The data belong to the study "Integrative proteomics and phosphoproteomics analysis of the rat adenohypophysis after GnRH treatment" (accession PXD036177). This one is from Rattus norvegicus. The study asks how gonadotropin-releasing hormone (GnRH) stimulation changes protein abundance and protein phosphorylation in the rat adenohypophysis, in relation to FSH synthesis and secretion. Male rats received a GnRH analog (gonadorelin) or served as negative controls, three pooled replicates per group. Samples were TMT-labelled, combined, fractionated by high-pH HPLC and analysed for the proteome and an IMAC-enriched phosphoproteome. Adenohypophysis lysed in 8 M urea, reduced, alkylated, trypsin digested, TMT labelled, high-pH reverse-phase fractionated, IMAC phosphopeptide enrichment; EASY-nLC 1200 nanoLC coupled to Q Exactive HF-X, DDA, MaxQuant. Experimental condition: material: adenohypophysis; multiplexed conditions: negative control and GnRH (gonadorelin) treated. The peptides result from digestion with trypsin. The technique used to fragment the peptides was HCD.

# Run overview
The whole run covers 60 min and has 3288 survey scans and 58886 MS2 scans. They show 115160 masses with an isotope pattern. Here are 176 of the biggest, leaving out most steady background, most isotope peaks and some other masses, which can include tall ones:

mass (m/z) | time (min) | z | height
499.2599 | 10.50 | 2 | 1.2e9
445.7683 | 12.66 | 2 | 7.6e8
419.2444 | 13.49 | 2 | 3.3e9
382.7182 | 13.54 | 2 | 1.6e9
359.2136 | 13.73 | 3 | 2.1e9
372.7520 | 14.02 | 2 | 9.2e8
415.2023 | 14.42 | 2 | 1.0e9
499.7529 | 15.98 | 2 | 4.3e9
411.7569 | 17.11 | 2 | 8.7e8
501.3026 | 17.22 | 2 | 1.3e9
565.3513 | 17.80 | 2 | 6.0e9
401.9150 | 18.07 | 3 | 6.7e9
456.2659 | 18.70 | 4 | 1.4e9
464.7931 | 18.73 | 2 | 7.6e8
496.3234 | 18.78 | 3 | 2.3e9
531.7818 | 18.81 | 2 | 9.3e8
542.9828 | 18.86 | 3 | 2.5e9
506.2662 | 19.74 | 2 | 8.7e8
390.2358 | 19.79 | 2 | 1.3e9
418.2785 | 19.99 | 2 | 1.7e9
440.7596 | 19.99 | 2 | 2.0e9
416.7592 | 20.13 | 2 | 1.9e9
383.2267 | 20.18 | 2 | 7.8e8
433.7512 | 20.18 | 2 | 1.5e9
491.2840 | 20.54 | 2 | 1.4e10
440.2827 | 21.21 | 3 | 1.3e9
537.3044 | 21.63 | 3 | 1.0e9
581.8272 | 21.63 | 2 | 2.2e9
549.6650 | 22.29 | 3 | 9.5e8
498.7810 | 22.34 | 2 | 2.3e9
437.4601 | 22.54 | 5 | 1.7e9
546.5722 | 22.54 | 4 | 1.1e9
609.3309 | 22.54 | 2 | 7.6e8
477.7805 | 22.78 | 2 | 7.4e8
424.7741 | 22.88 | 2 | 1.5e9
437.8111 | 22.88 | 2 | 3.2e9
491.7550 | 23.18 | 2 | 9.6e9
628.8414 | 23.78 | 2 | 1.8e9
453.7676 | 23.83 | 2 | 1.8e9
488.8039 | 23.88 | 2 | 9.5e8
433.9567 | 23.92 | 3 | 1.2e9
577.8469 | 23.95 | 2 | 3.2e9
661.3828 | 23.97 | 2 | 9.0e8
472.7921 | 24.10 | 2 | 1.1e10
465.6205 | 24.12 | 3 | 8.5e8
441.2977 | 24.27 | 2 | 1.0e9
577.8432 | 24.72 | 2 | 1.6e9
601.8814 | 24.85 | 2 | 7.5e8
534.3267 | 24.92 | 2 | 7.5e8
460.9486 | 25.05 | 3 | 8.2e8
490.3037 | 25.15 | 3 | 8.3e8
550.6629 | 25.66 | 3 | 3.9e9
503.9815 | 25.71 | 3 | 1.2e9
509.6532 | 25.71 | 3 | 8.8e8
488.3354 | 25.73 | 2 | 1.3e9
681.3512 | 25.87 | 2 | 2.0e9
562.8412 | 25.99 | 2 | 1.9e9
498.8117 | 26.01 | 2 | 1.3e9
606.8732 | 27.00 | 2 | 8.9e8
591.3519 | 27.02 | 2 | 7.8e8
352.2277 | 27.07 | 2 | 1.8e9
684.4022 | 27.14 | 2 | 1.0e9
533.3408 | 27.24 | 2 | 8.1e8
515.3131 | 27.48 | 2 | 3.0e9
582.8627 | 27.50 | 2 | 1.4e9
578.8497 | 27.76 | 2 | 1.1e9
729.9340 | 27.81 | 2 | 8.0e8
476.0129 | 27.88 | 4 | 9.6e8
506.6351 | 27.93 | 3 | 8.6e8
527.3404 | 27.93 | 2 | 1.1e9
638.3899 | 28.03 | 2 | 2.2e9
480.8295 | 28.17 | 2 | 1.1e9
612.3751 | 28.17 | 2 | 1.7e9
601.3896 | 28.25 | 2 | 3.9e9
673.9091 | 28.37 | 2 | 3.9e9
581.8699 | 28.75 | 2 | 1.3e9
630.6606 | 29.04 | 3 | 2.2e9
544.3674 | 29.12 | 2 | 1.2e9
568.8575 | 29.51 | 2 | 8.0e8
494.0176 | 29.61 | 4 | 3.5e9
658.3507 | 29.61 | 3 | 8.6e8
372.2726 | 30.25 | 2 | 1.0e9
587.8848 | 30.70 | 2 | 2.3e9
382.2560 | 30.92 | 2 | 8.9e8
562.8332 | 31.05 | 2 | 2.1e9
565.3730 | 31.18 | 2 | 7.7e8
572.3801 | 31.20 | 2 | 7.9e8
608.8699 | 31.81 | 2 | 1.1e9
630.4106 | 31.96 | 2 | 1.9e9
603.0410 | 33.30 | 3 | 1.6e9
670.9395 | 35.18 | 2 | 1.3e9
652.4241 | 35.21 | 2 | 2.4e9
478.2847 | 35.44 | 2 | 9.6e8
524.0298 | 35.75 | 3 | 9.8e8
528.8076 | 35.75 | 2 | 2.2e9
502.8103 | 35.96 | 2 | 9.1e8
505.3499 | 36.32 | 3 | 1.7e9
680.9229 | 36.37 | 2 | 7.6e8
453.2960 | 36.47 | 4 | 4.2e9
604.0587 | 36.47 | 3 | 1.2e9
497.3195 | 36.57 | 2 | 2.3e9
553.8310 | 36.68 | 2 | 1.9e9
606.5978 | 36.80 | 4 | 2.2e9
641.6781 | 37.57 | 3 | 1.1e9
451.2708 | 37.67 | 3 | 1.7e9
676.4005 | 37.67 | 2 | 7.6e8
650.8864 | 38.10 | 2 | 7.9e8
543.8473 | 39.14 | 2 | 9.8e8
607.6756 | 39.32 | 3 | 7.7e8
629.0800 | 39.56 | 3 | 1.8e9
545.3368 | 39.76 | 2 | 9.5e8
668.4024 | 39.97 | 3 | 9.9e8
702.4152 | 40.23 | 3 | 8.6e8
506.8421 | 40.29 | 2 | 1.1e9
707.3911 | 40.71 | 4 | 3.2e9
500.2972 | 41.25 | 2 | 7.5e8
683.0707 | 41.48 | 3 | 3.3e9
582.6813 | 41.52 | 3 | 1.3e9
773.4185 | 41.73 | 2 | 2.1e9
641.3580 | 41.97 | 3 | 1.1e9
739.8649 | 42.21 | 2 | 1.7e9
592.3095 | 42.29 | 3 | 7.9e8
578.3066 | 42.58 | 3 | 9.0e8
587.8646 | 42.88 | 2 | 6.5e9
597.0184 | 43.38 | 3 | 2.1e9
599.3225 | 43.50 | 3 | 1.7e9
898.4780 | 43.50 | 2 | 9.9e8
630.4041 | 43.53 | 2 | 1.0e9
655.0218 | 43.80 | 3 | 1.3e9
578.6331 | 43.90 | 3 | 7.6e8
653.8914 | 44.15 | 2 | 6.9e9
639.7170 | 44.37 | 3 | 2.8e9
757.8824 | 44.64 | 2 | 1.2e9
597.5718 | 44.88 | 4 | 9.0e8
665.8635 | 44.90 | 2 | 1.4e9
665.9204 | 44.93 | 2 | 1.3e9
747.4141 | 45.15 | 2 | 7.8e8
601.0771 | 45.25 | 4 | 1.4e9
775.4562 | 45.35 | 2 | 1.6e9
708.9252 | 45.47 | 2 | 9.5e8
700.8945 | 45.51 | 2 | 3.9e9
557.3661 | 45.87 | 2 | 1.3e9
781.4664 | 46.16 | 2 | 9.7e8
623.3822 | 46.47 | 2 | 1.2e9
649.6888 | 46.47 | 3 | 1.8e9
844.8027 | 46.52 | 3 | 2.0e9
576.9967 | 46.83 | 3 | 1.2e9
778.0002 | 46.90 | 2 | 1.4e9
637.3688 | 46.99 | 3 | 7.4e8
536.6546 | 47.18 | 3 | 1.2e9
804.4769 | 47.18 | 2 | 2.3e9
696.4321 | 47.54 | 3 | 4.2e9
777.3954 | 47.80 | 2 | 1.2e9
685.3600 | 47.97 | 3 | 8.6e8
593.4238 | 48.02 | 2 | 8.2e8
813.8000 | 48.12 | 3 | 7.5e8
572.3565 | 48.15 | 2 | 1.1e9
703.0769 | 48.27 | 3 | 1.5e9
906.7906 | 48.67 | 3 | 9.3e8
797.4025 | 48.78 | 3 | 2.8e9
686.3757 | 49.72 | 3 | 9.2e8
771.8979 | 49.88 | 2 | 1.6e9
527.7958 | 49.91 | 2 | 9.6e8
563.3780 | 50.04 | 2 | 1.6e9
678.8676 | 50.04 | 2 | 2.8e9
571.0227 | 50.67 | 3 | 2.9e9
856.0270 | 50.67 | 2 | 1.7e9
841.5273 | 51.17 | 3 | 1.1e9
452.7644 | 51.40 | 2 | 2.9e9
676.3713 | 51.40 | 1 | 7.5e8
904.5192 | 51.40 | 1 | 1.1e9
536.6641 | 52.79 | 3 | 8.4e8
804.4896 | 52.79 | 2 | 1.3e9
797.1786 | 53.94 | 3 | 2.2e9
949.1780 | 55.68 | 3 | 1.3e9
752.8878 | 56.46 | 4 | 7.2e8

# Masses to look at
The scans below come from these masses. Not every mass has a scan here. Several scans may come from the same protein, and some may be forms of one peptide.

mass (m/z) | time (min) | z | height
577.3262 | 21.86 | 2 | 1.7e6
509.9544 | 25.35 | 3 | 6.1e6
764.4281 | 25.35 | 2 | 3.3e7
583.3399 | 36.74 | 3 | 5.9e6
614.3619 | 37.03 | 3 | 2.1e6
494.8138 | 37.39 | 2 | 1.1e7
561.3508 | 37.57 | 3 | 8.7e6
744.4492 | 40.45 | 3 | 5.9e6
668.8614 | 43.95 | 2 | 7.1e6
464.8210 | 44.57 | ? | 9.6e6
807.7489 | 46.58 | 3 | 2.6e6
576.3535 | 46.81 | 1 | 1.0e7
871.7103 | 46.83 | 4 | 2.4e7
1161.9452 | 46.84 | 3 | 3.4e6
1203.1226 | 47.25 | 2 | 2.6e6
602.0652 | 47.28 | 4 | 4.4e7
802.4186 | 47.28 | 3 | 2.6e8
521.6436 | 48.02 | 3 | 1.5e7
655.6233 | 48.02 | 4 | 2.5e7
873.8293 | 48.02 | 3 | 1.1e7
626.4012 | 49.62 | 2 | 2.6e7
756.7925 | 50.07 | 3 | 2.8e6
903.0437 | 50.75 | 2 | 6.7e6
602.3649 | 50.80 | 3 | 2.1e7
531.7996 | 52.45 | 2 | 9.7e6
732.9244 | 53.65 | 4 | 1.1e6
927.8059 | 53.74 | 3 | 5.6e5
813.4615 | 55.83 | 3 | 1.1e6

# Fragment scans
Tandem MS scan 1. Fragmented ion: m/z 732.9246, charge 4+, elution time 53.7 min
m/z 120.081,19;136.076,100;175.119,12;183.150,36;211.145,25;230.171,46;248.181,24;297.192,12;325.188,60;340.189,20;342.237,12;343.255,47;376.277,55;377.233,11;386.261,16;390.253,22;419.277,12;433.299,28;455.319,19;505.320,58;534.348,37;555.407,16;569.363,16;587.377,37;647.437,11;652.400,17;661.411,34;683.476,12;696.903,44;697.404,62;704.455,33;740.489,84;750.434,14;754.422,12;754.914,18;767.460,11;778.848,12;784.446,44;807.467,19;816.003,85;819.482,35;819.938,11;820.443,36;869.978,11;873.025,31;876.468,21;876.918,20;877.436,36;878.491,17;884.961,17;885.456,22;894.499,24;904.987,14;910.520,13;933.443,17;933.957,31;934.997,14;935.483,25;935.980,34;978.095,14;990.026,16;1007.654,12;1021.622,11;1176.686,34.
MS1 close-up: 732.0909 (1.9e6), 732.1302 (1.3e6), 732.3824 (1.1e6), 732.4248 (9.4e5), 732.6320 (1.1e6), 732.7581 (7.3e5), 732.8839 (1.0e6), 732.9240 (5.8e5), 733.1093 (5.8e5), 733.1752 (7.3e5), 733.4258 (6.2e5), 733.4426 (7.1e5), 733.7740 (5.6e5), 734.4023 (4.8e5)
Best match: [TMT6plex]-LVLAGGPLGIM[Oxidation]QAVLDHTIPYLHVR
Est. probability: 90%
Could also be: none found
From: Isovaleryl-CoA dehydrogenase, mitochondrial (Ivd, P12007)
Fragment ions: immonium Y 136.076; b6 740.489; int GGPL 325.188; b1 343.255; cleaved tag 230.171; y6 784.446; y17(2+) 990.026; b3 555.407; y15(2+) 904.987; b9 1007.654; b5 683.476; y1 175.119

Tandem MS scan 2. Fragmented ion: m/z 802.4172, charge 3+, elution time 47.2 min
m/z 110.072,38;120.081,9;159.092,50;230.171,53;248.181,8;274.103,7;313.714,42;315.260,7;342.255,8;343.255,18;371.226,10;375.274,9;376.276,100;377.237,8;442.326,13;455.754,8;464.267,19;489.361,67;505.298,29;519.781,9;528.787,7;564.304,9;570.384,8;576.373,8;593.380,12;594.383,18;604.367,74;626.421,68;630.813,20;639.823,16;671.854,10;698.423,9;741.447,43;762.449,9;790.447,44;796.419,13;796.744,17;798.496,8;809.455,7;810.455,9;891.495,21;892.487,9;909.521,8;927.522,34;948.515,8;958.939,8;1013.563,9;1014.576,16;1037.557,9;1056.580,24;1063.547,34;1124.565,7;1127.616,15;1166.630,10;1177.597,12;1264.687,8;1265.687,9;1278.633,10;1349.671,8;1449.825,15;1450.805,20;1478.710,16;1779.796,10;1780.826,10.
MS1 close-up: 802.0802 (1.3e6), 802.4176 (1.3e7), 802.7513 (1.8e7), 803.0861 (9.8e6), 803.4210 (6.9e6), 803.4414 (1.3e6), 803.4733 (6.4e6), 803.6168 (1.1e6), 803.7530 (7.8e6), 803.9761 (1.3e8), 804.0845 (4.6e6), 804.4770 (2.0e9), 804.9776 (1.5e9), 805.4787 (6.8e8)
Best match: [TMT6plex]-FGAVWTGDNTAEWDHLK[TMT6plex]
Est. probability: 99%
Could also be: none found
From: Glucosidase II alpha subunit (Ganab, D3ZAN3)
Fragment ions: y1 376.276; b4 604.367; y3 626.421; y2 489.361; cleaved tag 230.171; immonium W 159.092; b5 790.447; y4 741.447; y3(2+) 313.714; immonium H 110.072; b8 1063.547; y5 927.522; b3 505.298; y6 1056.580; b6 891.495; y5(2+) 464.267; precursor-NH3(3+) 796.744; b12 1478.710; y7 1127.616; precursor-H2O(3+) 796.419; b9 1177.597; y4(2+) 371.226; y9(2+) 671.854; b10 1278.633; a5 762.449; immonium F 120.081; y7(2+) 564.304; y6-H2O(2+) 519.781; b15(2+) 958.939; y5-H2O 909.521; y5-NH3(2+) 455.754; b7 948.515; b11 1349.671; b1 377.237; a4 576.373; y6(2+) 528.787; int TGD 274.103

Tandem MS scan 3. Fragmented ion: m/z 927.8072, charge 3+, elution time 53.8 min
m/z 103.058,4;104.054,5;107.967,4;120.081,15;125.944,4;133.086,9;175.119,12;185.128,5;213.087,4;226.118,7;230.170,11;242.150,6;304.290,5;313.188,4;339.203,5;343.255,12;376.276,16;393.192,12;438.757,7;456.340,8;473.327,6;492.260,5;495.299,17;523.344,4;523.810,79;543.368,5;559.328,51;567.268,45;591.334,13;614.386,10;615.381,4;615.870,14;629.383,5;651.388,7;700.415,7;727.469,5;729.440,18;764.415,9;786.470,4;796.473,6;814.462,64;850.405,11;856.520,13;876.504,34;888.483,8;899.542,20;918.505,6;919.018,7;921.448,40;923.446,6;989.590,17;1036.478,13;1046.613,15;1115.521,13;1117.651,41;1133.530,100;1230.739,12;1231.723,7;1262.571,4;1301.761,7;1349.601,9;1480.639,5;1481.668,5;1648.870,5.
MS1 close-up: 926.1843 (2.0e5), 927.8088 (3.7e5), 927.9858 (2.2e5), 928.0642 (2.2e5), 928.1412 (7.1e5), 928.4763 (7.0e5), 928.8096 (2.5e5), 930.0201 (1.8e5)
Best match: [TMT6plex]-LISGEFIGALAMSEPN[Deamidated]AGSDVVSMR
Est. probability: 99%
Could also be: none found
From: Isovaleryl-CoA dehydrogenase, mitochondrial (Ivd, P12007)
Fragment ions: y11 1133.530; y11(2+) 567.268; b9 1117.651; y9 921.448; b6 876.504; b5 729.440; b7 989.590; b8 1046.613; immonium F 120.081; y10 1036.478; y11-H2O 1115.521; y5 591.334; b1 343.255; b10 1230.739; y1 175.119; y3 393.192; y8 850.405; cleaved tag 230.170; y13 1349.601; b2 456.340; b11 1301.761; int IGA 242.150; b14 1648.870; b3 543.368; immonium M 104.054; y14 1480.639; y4 492.260; int AL 185.128; y12 1262.571; int GALA 313.188; int PN[Deamidated] 213.087

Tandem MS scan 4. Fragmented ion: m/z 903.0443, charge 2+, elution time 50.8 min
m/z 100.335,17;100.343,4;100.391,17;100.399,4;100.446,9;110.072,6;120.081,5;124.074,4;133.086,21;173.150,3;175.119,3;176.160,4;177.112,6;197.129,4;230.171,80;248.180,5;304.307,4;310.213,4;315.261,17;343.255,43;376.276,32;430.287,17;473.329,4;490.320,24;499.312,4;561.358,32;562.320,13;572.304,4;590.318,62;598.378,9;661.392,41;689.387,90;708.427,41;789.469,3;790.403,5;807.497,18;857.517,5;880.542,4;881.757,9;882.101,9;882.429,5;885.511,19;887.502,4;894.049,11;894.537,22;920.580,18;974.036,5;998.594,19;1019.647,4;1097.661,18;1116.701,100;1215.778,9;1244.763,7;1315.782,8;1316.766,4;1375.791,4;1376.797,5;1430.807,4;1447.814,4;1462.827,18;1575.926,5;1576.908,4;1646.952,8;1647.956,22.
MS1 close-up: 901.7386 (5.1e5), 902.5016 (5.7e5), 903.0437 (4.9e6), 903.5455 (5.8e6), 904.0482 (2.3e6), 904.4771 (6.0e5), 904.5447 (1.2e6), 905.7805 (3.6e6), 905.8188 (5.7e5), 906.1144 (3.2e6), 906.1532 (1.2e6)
Best match: [TMT6plex]-LSC[Carbamidomethyl]VPVLVFANK[TMT6plex]
Est. probability: 99%
Could also be: none found
From: ADP-ribosylation factor-like protein 3 (Arl3, P37996)
Fragment ions: y8 1116.701; b4 689.387; cleaved tag 230.171; b3 590.318; b1 343.255; a4 661.392; y4 708.427; y1 376.276; y3 561.358; y2 490.320; precursor-NH3(2+) 894.537; b6 885.511; b7 998.594; b8 1097.661; y5 807.497; y11 1462.827; y6 920.580; a1 315.261; b2 430.287; a3 562.320; y9 1215.778; immonium F 120.081; a6 857.517; y10 iso1 1376.797; y10 1375.791; int VP 197.129; y7 1019.647; int PVL 310.213; b3-H2O 572.304

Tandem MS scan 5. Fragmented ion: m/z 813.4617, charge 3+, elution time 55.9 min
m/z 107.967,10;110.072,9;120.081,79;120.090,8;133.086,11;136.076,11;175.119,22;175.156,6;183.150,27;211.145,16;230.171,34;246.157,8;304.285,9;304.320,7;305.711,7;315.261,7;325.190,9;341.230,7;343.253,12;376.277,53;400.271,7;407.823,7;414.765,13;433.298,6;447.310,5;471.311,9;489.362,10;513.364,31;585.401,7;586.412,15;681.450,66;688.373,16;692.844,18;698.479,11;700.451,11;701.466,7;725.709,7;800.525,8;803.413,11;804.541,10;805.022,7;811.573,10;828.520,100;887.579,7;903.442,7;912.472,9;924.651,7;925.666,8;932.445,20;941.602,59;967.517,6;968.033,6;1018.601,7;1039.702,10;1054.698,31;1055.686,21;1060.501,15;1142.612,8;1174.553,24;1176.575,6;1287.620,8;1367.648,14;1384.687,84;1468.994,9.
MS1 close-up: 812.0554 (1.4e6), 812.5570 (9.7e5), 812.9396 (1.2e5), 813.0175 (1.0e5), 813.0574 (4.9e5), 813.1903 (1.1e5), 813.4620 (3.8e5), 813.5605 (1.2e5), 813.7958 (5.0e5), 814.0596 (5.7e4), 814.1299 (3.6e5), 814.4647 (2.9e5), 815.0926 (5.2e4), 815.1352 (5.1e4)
Best match: [TMT6plex]-LGLPAFLLPLNQEDNTNLAR
Est. probability: 99%
Could also be: none found
From: Protein arginine N-methyltransferase 5 (Prmt5, A6KGU5)
Fragment ions: b6 828.520; y12 1384.687; immonium F 120.081; b5 681.450; b7 941.602; cleaved tag 230.171; b8 1054.698; b3 513.364; int LP-CO 183.150; y10 1174.553; y1 175.119; y8 932.445; y12(2+) 692.844; y6 688.373; int LP 211.145; y9 1060.501; y12-NH3 1367.648; b1 343.253; y7 803.413; int PLN 325.190; a6 800.525; y2 246.157; y11 1287.620; b2 400.271; a1 315.261; y3-H2O 341.230

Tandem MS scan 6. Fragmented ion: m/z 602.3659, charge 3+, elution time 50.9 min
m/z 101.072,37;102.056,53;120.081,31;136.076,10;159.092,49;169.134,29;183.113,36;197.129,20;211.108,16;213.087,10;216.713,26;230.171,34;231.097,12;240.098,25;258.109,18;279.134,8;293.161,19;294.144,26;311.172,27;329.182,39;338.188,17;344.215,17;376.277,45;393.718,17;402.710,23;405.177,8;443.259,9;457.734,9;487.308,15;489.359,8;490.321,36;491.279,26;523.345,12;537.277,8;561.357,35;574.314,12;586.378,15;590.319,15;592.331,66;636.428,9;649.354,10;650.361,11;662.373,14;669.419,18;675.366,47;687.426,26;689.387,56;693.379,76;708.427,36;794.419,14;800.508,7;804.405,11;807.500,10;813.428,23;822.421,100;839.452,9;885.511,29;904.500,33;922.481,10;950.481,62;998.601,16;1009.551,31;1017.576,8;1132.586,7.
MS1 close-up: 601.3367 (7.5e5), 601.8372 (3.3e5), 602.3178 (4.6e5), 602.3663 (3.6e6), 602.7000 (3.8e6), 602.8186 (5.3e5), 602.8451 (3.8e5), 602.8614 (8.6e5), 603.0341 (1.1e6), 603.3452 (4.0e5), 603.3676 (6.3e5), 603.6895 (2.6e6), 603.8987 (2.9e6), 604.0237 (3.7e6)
The same neutral mass as scan 4, in a different charge state and at about the same time. Shared peaks include that scan's b4, b6, b7, y1, y2, y3, y4 and y5.
Best match: [TMT6plex]-LSC[Carbamidomethyl]VPVLVFANK[TMT6plex]
Est. probability: 99%
Could also be: none found
From: ADP-ribosylation factor-like protein 3 (Arl3, P37996)
Fragment ions: b4 689.387; y1 376.277; y2 490.321; y4 708.427; y3 561.357; cleaved tag 230.171; immonium F 120.081; b6 885.511; b7 998.601; b3 590.319; y5 807.500

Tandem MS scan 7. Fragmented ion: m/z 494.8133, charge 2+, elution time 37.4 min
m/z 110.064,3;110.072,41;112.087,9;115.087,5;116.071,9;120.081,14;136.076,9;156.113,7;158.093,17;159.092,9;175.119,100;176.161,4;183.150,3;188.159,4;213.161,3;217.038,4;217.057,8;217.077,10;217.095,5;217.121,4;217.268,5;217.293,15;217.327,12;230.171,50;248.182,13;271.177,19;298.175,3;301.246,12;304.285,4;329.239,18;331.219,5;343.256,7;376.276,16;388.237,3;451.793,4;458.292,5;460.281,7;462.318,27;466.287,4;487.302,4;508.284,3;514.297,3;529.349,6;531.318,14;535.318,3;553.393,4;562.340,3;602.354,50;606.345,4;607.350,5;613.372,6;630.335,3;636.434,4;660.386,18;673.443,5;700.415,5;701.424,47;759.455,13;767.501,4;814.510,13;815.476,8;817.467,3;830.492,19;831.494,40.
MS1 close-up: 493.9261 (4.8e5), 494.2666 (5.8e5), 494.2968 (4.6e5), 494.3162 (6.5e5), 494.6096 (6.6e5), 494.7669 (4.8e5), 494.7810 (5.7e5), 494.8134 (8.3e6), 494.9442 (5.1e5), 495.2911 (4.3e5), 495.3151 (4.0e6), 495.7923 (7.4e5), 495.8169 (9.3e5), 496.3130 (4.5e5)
Best match: [TMT6plex]-VMAAVLR
Est. probability: 95%
Could also be: none found
From: Chaperone Ric-8B (Ric8b, Q80ZG0)
Fragment ions: y1 175.119; b4 602.354; cleaved tag 230.171; b5 701.424; y2-NH3 271.177; y6 660.386; b1 329.239; y1-NH3 158.093; b3 531.318; b6 814.510; a1 301.246; immonium R-NH3 112.087; b2 460.281; y5 529.349; int VL 213.161

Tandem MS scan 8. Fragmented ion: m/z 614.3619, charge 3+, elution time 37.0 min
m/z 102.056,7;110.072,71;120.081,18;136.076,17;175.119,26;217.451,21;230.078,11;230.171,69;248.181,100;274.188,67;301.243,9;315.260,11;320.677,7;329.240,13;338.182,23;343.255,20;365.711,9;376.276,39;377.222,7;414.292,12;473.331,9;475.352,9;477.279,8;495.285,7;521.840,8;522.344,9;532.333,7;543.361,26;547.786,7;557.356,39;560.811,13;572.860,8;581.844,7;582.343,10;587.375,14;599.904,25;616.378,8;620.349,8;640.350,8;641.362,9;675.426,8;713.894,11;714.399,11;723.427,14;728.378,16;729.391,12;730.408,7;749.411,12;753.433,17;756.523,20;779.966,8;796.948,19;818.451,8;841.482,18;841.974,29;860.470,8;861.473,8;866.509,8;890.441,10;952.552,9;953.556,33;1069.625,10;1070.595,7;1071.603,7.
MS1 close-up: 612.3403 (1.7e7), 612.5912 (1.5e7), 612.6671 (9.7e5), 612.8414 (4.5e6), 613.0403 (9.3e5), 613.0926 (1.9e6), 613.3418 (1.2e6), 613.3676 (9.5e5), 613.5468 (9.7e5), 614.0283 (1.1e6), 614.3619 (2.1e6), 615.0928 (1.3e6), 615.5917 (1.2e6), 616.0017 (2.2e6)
Best match: [TMT6plex]-HC[Carbamidomethyl]LLIVGPTEDK[TMT6plex] picked at isotope +1
Est. probability: 25%
Could also be: none of these, probability 75%
From: Chaperone Ric-8B (Ric8b, Q80ZG0), if the peptide is right
Fragment ions: immonium H 110.072; cleaved tag 230.171; y1 376.276; b4 753.433; y8-H2O 1069.625; b5 866.509; y5 818.451; y3 620.349; b3 640.350; b4(2+) 377.222; immonium E 102.056; b3(2+) 320.677; y8-NH3 iso1 1071.603; y8-NH3 1070.595

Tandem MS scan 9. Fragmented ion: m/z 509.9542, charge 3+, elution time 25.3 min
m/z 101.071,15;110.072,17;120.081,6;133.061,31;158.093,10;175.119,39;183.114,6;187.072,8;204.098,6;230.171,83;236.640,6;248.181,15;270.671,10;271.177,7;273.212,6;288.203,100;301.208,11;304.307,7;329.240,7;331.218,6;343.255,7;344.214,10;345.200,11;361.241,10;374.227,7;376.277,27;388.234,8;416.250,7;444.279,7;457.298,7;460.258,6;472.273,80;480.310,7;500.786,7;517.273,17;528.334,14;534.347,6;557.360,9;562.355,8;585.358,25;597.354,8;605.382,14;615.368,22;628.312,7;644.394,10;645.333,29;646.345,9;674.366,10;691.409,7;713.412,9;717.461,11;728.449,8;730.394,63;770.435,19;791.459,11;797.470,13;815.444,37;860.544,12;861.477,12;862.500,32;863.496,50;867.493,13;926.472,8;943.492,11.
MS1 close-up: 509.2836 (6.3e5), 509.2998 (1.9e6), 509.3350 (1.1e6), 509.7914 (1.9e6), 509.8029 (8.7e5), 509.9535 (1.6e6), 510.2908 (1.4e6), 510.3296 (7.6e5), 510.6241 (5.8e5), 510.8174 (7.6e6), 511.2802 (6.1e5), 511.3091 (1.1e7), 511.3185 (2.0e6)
Best match: [TMT6plex]-NQIQGLQENVR
Est. probability: 99%
Could also be: none found
From: Small G protein signaling modulator 1 (Sgsm1, A0A8I6A6E1)
Fragment ions: cleaved tag 230.171; b2 472.273; y1 175.119; y7 815.444; y5 645.333; b3 585.358; b5 770.435; y4 517.273; immonium Q 101.071; y8 943.492; y1-NH3 158.093; b1 344.214; b4 713.412; a3 557.360; y3 388.234; y8-NH3 926.472; y5-NH3 628.312; a2 444.279

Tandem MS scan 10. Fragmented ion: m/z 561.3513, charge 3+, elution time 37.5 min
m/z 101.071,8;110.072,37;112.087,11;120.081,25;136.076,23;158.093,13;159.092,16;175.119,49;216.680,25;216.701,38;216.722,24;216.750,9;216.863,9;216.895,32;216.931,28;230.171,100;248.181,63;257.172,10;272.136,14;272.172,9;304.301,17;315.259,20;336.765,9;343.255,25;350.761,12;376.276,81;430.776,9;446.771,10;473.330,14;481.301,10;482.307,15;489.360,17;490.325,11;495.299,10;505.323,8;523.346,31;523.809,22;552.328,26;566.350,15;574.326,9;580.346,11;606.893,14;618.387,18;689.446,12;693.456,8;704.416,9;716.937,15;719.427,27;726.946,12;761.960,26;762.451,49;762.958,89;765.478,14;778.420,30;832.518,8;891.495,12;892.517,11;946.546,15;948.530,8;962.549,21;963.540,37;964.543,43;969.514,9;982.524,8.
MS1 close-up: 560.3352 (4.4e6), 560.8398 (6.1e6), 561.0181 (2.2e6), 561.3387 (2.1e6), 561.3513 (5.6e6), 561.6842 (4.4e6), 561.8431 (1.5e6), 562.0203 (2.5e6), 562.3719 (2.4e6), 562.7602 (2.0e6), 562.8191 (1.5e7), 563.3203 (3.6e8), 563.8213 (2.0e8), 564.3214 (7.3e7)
Best match: [TMT6plex]-K[TMT6plex]LC[Carbamidomethyl]EGIFK[TMT6plex]
Est. probability: 98%
Could also be: none found
From: Chaperone Ric-8B (Ric8b, Q80ZG0)
Fragment ions: cleaved tag 230.171; y1 376.276; y2 523.346; immonium F 120.081; b5(2+) 523.809; b2(2+) 350.761; b6(2+) 580.346; b4(2+) 495.299; b3(2+) 430.776; y6 982.524; y4 693.456

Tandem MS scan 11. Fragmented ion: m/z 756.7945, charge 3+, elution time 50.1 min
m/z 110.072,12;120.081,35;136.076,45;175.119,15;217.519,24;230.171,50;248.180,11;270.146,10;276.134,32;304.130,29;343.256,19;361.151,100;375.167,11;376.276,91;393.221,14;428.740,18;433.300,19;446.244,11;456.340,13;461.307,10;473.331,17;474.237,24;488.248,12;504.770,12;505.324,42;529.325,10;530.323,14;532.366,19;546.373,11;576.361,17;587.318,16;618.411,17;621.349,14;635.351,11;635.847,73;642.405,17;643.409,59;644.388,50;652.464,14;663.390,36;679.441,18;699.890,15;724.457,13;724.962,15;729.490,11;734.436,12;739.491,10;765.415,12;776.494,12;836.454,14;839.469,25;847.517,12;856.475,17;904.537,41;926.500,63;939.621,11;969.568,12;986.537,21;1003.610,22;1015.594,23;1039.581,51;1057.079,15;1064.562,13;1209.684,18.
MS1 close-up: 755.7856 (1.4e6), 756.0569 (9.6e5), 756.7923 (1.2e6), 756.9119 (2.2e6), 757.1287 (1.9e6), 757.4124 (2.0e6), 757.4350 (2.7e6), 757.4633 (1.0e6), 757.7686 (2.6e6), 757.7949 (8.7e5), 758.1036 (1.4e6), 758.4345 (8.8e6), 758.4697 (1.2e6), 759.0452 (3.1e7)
Best match: [TMT6plex]-LLPVSLSVQSPAALSAEK[TMT6plex]
Est. probability: 99%
Could also be: none found
From: Protein HIRA (Hira, A0ABK0LY86)
Fragment ions: y1 376.276; cleaved tag 230.171; y2 505.324; y4 663.390; y8 1015.594; b1 343.256; y3 576.361; y12-H2O(2+) 699.890; b4 652.464; b2 456.340; y6 847.517; b7 939.621; b5 739.491

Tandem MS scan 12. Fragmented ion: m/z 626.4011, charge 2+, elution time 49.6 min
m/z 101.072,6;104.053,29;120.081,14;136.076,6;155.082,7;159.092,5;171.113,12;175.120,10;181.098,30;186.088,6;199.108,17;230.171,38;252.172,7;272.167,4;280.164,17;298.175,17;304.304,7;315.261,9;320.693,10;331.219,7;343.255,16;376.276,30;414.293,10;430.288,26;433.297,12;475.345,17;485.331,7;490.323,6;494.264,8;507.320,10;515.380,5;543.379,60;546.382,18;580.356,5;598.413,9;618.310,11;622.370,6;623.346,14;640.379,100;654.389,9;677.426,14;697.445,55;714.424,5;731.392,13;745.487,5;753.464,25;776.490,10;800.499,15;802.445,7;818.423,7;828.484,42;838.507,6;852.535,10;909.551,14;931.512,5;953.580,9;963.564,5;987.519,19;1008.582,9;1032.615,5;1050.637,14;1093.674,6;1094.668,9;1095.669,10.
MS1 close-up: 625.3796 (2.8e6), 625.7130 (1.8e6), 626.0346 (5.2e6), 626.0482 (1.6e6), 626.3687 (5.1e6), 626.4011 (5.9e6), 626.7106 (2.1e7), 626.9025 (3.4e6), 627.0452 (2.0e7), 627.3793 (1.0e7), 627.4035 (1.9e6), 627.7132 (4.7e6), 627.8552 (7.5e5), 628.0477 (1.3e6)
Best match: [TMT6plex]-IAALFMK[TMT6plex]
Est. probability: 99%
Could also be: none found
From: Small G protein signaling modulator 1 (Sgsm1, A0A8I6A6E1)
Fragment ions: cleaved tag 230.171; y1 376.276; immonium M 104.053; b1 343.255; y6 909.551; immonium F 120.081; b2 414.293; y2 507.320; b4 598.413; a1 315.261; y3 654.389; b3 485.331; y5 838.507; b5 745.487
Probable second peptide in the scan: [TMT6plex]-TVIPGMPTVIPPGLTR, charge 3, m/z 626.71; its peaks: y1 175.120; b2 430.288; y6 640.379; b5 697.445; y7 753.464; b6 828.484; y8 852.535; y9 953.580; y10 1050.637

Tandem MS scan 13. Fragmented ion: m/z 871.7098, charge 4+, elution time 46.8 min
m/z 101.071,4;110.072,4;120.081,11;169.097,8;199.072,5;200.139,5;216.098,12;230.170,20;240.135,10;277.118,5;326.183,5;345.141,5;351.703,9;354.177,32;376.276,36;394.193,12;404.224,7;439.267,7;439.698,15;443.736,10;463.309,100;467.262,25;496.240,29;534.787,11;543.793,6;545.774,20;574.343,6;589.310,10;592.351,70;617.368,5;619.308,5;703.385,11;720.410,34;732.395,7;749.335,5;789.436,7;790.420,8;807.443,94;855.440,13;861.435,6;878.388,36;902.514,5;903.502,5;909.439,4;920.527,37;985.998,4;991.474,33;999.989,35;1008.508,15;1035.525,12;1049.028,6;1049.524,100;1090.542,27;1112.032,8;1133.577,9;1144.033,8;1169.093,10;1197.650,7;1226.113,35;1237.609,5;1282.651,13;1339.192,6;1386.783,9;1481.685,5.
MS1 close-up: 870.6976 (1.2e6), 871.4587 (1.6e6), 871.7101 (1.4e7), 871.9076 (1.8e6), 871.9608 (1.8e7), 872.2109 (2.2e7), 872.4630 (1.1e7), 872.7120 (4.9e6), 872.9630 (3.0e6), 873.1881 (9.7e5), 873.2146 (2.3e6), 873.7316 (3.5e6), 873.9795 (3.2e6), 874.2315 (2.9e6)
Best match: [TMT6plex]-GSNTC[Carbamidomethyl]ELVFEDC[Carbamidomethyl]K[TMT6plex]VPAANILSQESK[TMT6plex]
Est. probability: 99%
Could also be: none found
From: Isovaleryl-CoA dehydrogenase, mitochondrial (Ivd, P12007)
Fragment ions: b14(2+) 1049.524; y2 463.309; y5 807.443; y3 592.351; y6 920.527; b6 878.388; y1 376.276; b13(2+) 999.989; b18(2+) 1226.113; y4 720.410; b7 991.474; int PAAN 354.177; b8 1090.542; int PAANI 467.262; cleaved tag 230.170; b19(2+) 1282.651; int NT 216.098; y4-NH3 703.385; immonium F 120.081; int PAA 240.135; b4 589.310; b17(2+) 1169.093; b16(2+) 1133.577; y11 1386.783; y4-H2O(2+) 351.703; int PA 169.097; y5-NH3 790.420; int DC[Carbamidomethyl]K[TMT6plex]V 732.395; y17(2+) 1197.650; y5(2+) 404.224; y5-H2O 789.436; b20(2+) 1339.192; y3-H2O 574.343; b11 1481.685; int SQE 345.141; b9 1237.609; y6-H2O 902.514; y6-NH3 903.502; int C[Carbamidomethyl]K[TMT6plex]V 617.368; int FE 277.118; immonium Q 101.071

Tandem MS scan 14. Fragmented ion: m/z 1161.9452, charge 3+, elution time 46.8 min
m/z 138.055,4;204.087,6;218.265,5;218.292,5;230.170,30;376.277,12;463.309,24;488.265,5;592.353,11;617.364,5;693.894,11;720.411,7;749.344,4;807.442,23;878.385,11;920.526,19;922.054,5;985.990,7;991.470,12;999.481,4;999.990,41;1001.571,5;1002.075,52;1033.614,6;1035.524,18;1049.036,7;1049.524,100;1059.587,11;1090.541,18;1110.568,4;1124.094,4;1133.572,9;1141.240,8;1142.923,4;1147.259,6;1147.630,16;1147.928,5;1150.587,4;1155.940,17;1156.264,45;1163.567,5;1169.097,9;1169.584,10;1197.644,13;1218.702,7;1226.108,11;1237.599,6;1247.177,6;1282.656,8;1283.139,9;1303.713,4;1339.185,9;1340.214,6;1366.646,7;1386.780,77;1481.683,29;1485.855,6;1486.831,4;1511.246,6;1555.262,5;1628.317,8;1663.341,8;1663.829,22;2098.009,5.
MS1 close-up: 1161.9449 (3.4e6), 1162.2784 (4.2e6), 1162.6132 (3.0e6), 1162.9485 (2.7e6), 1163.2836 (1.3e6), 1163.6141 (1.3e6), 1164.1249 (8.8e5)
Same neutral mass as scan 13, in a different charge state and at about the same time. Shared peaks include scan 13's y1, y2, y3, y4, y5, y6, y11 and y17(2+).
Best match: [TMT6plex]-GSNTC[Carbamidomethyl]ELVFEDC[Carbamidomethyl]K[TMT6plex]VPAANILSQESK[TMT6plex]
Est. probability: 99%
Could also be: none found
From: Isovaleryl-CoA dehydrogenase, mitochondrial (Ivd, P12007)
Fragment ions: b14(2+) 1049.524; y11 1386.780; y14(2+) 1002.075; precursor-NH3(3+) 1156.264; b13(2+) 999.990; cleaved tag 230.170; b11 1481.683; y2 463.309; y5 807.442; y6 920.526; b8 1090.541; precursor-H2O(3+) 1155.940; y17(2+) 1197.644; b7 991.470; y1 376.277; y15(2+) 1059.587; y11(2+) 693.894; y3 592.353; b18(2+) 1226.108; b6 878.385; b16(2+) 1133.572; b20(2+) 1339.185; b17(2+) 1169.097; b19(2+) 1282.656; y4 720.411; b10 1366.646; y9 1218.702; y7 1033.614; b9 1237.599; y12 1485.855; b23(2+) 1511.246; y18(2+) 1247.177; b3 488.265; b14 2098.009; y13(2+) 922.054; int C[Carbamidomethyl]K[TMT6plex]V 617.364; y16(2+) 1124.094; y19(2+) 1303.713; b5 749.344

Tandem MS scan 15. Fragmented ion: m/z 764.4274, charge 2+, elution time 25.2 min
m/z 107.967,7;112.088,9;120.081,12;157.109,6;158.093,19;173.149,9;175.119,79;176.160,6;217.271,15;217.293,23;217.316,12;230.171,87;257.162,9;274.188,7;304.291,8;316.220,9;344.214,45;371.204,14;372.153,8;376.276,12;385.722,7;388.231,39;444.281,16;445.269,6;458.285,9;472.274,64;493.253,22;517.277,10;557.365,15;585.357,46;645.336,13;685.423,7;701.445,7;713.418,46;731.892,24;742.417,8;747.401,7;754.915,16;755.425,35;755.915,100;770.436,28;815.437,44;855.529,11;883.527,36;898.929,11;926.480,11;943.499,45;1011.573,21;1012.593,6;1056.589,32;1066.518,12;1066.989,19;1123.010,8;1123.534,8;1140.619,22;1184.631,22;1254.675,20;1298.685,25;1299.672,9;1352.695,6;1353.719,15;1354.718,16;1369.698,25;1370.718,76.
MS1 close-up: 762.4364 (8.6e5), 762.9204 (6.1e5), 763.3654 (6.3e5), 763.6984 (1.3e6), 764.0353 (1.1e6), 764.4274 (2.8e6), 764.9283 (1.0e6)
Same neutral mass as scan 9, in a different charge state and at about the same time. The peaks in common include that scan's b4, b5, y1, y3, y4, y5, y7 and y8.
Best match: [TMT6plex]-NQIQGLQENVR
Est. probability: 99%
Could also be: none found
From: Small G protein signaling modulator 1 (Sgsm1, A0A8I6A6E1)
Fragment ions: precursor-NH3(2+) 755.915; cleaved tag 230.171; y1 175.119; b2 472.274; b4 713.418; b3 585.357; b1 344.214; y8 943.499; y7 815.437; y3 388.231; b6 883.527; precursor-H2O(2+) 755.425; y9 1056.589; b5 770.436; y10 1184.631; b8 1140.619; b7 1011.573; b9 1254.675; y1-NH3 158.093; b10 iso1 1354.718; a2 444.281; b10 1353.719; a3 557.365; y3-NH3 371.204; y5 645.336; a6 855.529; y8-NH3 926.480; y4 517.277; a1 316.220; y2-NH3 257.162; immonium R-NH3 112.088; int QEN 372.153; y2 274.188; a4 685.423; y1-H2O 157.109

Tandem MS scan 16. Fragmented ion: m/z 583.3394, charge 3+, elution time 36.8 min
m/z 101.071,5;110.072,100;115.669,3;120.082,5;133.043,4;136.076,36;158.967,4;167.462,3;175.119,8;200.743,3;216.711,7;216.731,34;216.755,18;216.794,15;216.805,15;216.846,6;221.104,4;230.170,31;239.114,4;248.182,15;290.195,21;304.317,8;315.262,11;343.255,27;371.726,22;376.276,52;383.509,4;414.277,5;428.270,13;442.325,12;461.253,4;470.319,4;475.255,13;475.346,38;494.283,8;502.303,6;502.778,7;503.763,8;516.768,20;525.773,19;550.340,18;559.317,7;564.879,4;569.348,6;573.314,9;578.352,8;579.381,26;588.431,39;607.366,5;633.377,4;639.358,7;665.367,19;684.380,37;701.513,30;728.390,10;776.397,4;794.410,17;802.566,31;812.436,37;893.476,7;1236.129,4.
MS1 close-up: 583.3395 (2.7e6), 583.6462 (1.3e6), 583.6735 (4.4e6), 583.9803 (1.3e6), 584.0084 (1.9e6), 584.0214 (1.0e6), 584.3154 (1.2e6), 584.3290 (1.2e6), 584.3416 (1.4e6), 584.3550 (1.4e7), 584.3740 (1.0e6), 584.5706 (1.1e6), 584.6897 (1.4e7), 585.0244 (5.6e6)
Best match: [TMT6plex]-IVHYLVEN[Deamidated]SSK[TMT6plex]
Est. probability: 99%
Could also be: none found
From: Small G protein signaling modulator 1 (Sgsm1, A0A8I6A6E1)
Fragment ions: immonium H 110.072; y1 376.276; immonium Y 136.076; cleaved tag 230.170; b1 343.255; b3 579.381; b4(2+) 371.726; b3(2+) 290.195; y4 665.367; y3 550.340; y5 794.410; b5(2+) 428.270; b2 442.325; a1 315.262; y6 893.476; y5-H2O 776.397

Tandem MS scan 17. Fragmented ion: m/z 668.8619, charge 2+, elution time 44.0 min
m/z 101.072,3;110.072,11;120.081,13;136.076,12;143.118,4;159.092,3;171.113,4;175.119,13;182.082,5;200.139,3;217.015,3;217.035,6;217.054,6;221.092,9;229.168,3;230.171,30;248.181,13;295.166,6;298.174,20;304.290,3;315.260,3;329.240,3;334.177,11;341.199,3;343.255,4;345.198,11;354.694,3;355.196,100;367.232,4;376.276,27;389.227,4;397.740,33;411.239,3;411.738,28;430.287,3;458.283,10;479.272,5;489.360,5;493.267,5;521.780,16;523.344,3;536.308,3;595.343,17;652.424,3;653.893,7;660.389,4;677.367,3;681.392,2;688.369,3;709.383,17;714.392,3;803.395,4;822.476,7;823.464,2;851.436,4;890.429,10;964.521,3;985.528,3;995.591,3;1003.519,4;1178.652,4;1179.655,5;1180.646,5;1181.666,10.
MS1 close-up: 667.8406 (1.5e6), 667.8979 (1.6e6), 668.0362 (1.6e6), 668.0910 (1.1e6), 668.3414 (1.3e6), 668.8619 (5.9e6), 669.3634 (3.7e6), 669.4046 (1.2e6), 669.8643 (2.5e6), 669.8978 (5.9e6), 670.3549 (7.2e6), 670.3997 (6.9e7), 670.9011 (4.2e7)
Best match: [TMT6plex]-DIHNIYGLY
Est. probability: 99%
Could also be: none found
From: Glucosidase II alpha subunit (Ganab, D3ZAN3)
Fragment ions: b4(2+) 355.196; cleaved tag 230.171; b5(2+) 411.738; b4 709.383; b3 595.343; b7(2+) 521.780; immonium Y 136.076; immonium H 110.072; b1 345.198; y3-H2O 334.177; b2 458.283; int YG 221.092; b5 822.476; y2 295.166; y1 182.082; b6(2+) 493.267; int GL 171.113; int GL-CO 143.118; b6 985.528; a2 430.287; a4 681.392

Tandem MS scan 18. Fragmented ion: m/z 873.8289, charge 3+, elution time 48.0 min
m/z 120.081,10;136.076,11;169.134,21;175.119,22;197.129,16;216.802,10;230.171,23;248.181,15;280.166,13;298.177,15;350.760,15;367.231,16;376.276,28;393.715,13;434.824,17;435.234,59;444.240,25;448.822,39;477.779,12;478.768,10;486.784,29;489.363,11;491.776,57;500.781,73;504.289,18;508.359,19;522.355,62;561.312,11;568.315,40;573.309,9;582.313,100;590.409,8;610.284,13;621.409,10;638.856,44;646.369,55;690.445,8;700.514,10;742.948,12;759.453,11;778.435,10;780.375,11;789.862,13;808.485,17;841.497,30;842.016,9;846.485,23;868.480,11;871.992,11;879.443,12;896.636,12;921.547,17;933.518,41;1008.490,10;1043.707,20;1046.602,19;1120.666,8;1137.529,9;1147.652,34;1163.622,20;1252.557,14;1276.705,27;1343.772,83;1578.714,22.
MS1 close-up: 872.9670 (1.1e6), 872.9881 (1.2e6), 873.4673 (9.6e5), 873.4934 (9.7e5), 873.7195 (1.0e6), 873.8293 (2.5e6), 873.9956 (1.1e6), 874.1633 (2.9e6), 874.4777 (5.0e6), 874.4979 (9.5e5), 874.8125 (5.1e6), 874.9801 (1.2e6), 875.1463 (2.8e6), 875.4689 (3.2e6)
Best match: [TMT6plex]-HHGPQTLYLPVTLSSIPVFQR
Est. probability: 99%
Could also be: none found
From: Glucosidase II alpha subunit (Ganab, D3ZAN3)
Fragment ions: b8(2+) 582.313; y12 1343.772; b7(2+) 500.781; b6-H2O(2+) 435.234; b7-H2O(2+) 491.776; y5 646.369; b9(2+) 638.856; y8 933.518; y10 1147.652; b9 1276.705; b6(2+) 444.240; cleaved tag 230.171; y7 846.485; y1 175.119; int PV-CO 169.134; b8 1163.622; y9 1046.602; b2 504.289; int PV 197.129; b1 367.231; int PVT 298.177; b5(2+) 393.715; int PVT-H2O 280.166; immonium Y 136.076; b3 561.312; y6 759.453; b12-H2O(2+) 778.435; immonium F 120.081; b8-H2O(2+) 573.309

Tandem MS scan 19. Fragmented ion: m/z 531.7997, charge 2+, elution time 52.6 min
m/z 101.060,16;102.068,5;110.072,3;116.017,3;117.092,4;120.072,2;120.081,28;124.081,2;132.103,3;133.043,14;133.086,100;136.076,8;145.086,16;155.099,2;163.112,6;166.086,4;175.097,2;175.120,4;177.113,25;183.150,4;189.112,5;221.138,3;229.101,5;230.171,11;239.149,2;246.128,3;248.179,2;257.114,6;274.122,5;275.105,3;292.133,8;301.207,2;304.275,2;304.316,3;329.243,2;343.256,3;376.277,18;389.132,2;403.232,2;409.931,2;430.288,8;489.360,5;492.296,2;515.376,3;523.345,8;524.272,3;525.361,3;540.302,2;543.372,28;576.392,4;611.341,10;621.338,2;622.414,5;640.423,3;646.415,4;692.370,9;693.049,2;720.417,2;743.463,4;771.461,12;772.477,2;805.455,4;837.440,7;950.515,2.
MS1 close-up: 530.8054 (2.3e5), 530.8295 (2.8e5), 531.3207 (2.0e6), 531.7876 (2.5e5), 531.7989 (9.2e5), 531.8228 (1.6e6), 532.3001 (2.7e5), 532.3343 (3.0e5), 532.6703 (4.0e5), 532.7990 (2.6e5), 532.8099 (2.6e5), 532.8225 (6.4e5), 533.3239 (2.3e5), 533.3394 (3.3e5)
Best match: [TMT6plex]-ISIPMC[Carbamidomethyl]L
Est. probability: 99%
Could also be: none found
From: Glucosidase II alpha subunit (Ganab, D3ZAN3)
Fragment ions: b3 543.372; immonium C(cam) 133.043; b5 771.461; cleaved tag 230.171; y2 292.133; b2 430.288; b4-H2O 622.414; y2-H2O 274.122; y1 132.103; b1 343.256; a3 515.376; b4 640.423; b3-H2O 525.361

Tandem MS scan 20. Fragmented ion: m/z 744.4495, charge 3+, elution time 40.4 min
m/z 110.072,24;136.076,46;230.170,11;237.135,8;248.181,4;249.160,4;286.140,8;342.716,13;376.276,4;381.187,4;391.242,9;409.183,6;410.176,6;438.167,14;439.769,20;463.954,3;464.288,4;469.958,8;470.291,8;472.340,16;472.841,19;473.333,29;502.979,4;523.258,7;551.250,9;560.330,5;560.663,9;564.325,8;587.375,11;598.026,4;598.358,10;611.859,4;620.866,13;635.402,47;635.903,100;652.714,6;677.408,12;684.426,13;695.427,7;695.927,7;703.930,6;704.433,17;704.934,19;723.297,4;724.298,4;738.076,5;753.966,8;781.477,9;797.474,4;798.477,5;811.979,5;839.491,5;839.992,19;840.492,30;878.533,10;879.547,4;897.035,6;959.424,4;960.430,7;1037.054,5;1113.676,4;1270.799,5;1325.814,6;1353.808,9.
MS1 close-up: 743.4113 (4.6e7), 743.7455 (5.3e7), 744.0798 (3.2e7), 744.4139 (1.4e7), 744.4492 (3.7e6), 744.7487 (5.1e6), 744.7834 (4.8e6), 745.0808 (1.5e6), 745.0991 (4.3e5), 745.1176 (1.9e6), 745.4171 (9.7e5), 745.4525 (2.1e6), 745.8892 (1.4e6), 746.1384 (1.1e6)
Best match: [TMT6plex]-TRPASAGGLSLLPPPPGGK[TMT6plex]
Est. probability: 90%
Could also be: none found
From: Adaptin ear-binding coat-associated protein 2 (Necap2, Q6P756)
Fragment ions: y7(2+) 439.769; b11(2+) 620.866; y5 684.426; y5(2+) 342.716; b12(2+) 677.408; y4 587.375; cleaved tag 230.170; y7 878.533; y6(2+) 391.242; y6 781.477; b12 1353.808; b10(2+) 564.325; b2-NH3 470.291; a12 1325.814; y1 376.276; b11-H2O(2+) 611.859

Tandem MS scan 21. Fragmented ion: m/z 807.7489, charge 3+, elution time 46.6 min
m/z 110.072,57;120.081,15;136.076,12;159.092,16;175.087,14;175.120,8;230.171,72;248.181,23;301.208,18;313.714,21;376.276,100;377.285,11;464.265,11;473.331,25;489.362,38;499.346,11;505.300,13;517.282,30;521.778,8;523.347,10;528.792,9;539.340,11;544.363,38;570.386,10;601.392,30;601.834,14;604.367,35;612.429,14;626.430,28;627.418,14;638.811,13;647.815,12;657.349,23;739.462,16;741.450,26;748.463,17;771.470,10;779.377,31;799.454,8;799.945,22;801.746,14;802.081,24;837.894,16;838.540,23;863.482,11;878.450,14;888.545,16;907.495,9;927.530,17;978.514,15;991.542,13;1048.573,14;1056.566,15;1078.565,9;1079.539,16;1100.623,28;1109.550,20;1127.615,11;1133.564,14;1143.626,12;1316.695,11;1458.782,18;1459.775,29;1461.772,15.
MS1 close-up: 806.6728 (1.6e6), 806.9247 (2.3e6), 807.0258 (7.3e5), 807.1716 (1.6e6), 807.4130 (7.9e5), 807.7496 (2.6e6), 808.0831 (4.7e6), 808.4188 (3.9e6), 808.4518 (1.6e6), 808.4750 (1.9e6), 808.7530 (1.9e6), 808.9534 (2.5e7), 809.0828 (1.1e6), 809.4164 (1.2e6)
Against scan 2, the neutral mass is about 16.00 Da heavier. The peaks in common include that scan's y3, y3(2+), y4, y5, y5(2+), y6, y6(2+) and y7. Moved by the same mass: scan 2's b6 to 907.495, b8 to 1079.539.
Best match: [TMT6plex]-FGAVW[Oxidation]TGDNTAEWDHLK[TMT6plex]
Est. probability: 75%
Could also be: none of these, probability 25%
From: Glucosidase II alpha subunit (Ganab, D3ZAN3), if the peptide is right
Fragment ions: y1 376.276; cleaved tag 230.171; immonium H 110.072; y2 489.362; b4 604.367; y3 626.430; y4 741.450; precursor-NH3(3+) 802.081; y3(2+) 313.714; y5 927.530; immonium W 159.092; b8 1079.539; immonium F 120.081; y6 1056.566; precursor-H2O(3+) 801.746; b3 505.300; y5(2+) 464.265; y7 1127.615; b6 907.495; y6(2+) 528.792

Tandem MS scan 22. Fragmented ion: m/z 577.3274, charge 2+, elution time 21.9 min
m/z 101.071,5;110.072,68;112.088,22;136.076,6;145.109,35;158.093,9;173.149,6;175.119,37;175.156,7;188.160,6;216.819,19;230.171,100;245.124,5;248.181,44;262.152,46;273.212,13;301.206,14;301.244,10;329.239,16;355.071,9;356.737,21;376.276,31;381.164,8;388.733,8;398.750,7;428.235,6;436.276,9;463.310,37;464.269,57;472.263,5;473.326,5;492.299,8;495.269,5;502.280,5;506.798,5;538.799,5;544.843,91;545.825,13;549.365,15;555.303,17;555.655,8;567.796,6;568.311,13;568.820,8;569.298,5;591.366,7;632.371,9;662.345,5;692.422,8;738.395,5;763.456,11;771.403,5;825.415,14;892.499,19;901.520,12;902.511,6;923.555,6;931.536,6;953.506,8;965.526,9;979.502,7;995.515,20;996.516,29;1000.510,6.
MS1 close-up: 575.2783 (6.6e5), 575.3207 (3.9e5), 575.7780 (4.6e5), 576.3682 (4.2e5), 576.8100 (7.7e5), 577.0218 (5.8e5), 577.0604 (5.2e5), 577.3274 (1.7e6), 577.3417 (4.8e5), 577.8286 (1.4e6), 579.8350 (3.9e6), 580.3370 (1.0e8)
Best match: [TMT6plex]-VYVTAESR
Est. probability: 99%
Could also be: none found
From: Tyrosine-protein kinase (Abl2, F1M0N1)
Fragment ions: cleaved tag 230.171; y2 262.152; y1 175.119; immonium R-NH3 112.088; b6 892.499; b1 329.239; y7 825.415; precursor-H2O(2+) 568.311; b5 763.456; a1 301.244; y1-NH3 158.093; precursor-NH3(2+) 568.820; b4 692.422; b2 492.299; b3 591.366; immonium Y 136.076; y2-NH3 245.124; y6 662.345

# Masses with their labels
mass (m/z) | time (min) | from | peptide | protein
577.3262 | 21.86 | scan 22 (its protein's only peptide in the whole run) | [TMT6plex]-VYVTAESR | Abl2 (rests on one peptide)
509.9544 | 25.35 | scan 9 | [TMT6plex]-NQIQGLQENVR | Sgsm1
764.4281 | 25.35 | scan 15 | [TMT6plex]-NQIQGLQENVR | Sgsm1
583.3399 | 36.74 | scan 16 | [TMT6plex]-IVHYLVEN[Deamidated]SSK[TMT6plex] | Sgsm1
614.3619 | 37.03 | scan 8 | [TMT6plex]-HC[Carbamidomethyl]LLIVGPTEDK[TMT6plex] picked at isotope +1 (only a guess) | Ric8b, if the peptide is right
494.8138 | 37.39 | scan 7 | [TMT6plex]-VMAAVLR | Ric8b
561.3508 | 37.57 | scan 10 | [TMT6plex]-K[TMT6plex]LC[Carbamidomethyl]EGIFK[TMT6plex] | Ric8b
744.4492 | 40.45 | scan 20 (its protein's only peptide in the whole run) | [TMT6plex]-TRPASAGGLSLLPPPPGGK[TMT6plex] | Necap2 (rests on one peptide)
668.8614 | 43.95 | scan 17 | [TMT6plex]-DIHNIYGLY | Ganab
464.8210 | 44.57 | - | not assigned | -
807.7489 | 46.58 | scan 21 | [TMT6plex]-FGAVW[Oxidation]TGDNTAEWDHLK[TMT6plex] (uncertain) | Ganab, if the peptide is right
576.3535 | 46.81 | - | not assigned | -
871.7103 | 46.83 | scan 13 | [TMT6plex]-GSNTC[Carbamidomethyl]ELVFEDC[Carbamidomethyl]K[TMT6plex]VPAANILSQESK[TMT6plex] | Ivd
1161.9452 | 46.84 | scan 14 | [TMT6plex]-GSNTC[Carbamidomethyl]ELVFEDC[Carbamidomethyl]K[TMT6plex]VPAANILSQESK[TMT6plex] | Ivd
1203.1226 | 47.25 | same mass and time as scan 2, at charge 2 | [TMT6plex]-FGAVWTGDNTAEWDHLK[TMT6plex] | Ganab
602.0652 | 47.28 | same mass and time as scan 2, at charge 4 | [TMT6plex]-FGAVWTGDNTAEWDHLK[TMT6plex] | Ganab
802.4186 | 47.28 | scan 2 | [TMT6plex]-FGAVWTGDNTAEWDHLK[TMT6plex] | Ganab
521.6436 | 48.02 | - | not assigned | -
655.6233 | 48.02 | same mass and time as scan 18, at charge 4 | [TMT6plex]-HHGPQTLYLPVTLSSIPVFQR | Ganab
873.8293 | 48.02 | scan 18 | [TMT6plex]-HHGPQTLYLPVTLSSIPVFQR | Ganab
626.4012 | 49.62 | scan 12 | [TMT6plex]-IAALFMK[TMT6plex] | Sgsm1
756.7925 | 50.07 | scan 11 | [TMT6plex]-LLPVSLSVQSPAALSAEK[TMT6plex] | Hira
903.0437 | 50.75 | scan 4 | [TMT6plex]-LSC[Carbamidomethyl]VPVLVFANK[TMT6plex] | Arl3
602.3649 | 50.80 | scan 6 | [TMT6plex]-LSC[Carbamidomethyl]VPVLVFANK[TMT6plex] | Arl3
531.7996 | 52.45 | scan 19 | [TMT6plex]-ISIPMC[Carbamidomethyl]L | Ganab
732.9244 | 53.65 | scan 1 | [TMT6plex]-LVLAGGPLGIM[Oxidation]QAVLDHTIPYLHVR | Ivd
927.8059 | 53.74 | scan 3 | [TMT6plex]-LISGEFIGALAMSEPN[Deamidated]AGSDVVSMR | Ivd
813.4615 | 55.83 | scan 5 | [TMT6plex]-LGLPAFLLPLNQEDNTNLAR | Prmt5

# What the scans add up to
- Scans 1, 3, 13 and 14: 3 peptides of Isovaleryl-CoA dehydrogenase, mitochondrial (Ivd, P12007). These scans cover residues 154-178, 248-272 and 286-310 of its 424 residues.
- Scans 2, 17, 18 and 19: 4 peptides of Glucosidase II alpha subunit (Ganab, D3ZAN3). These scans cover residues 592-600, 633-656 and 807-827 of its 966 residues. Scan 21 may belong here too.
- Scans 7 and 10: 2 peptides of Chaperone Ric-8B (Ric8b, Q80ZG0). These scans cover residues 45-52 and 255-261 of its 520 residues. Scan 8 may belong here too.
- Scans 9, 12, 15 and 16: 3 peptides of Small G protein signaling modulator 1 (Sgsm1, A0A8I6A6E1). These scans cover residues 70-76, 103-113 and 143-153 of its 1148 residues.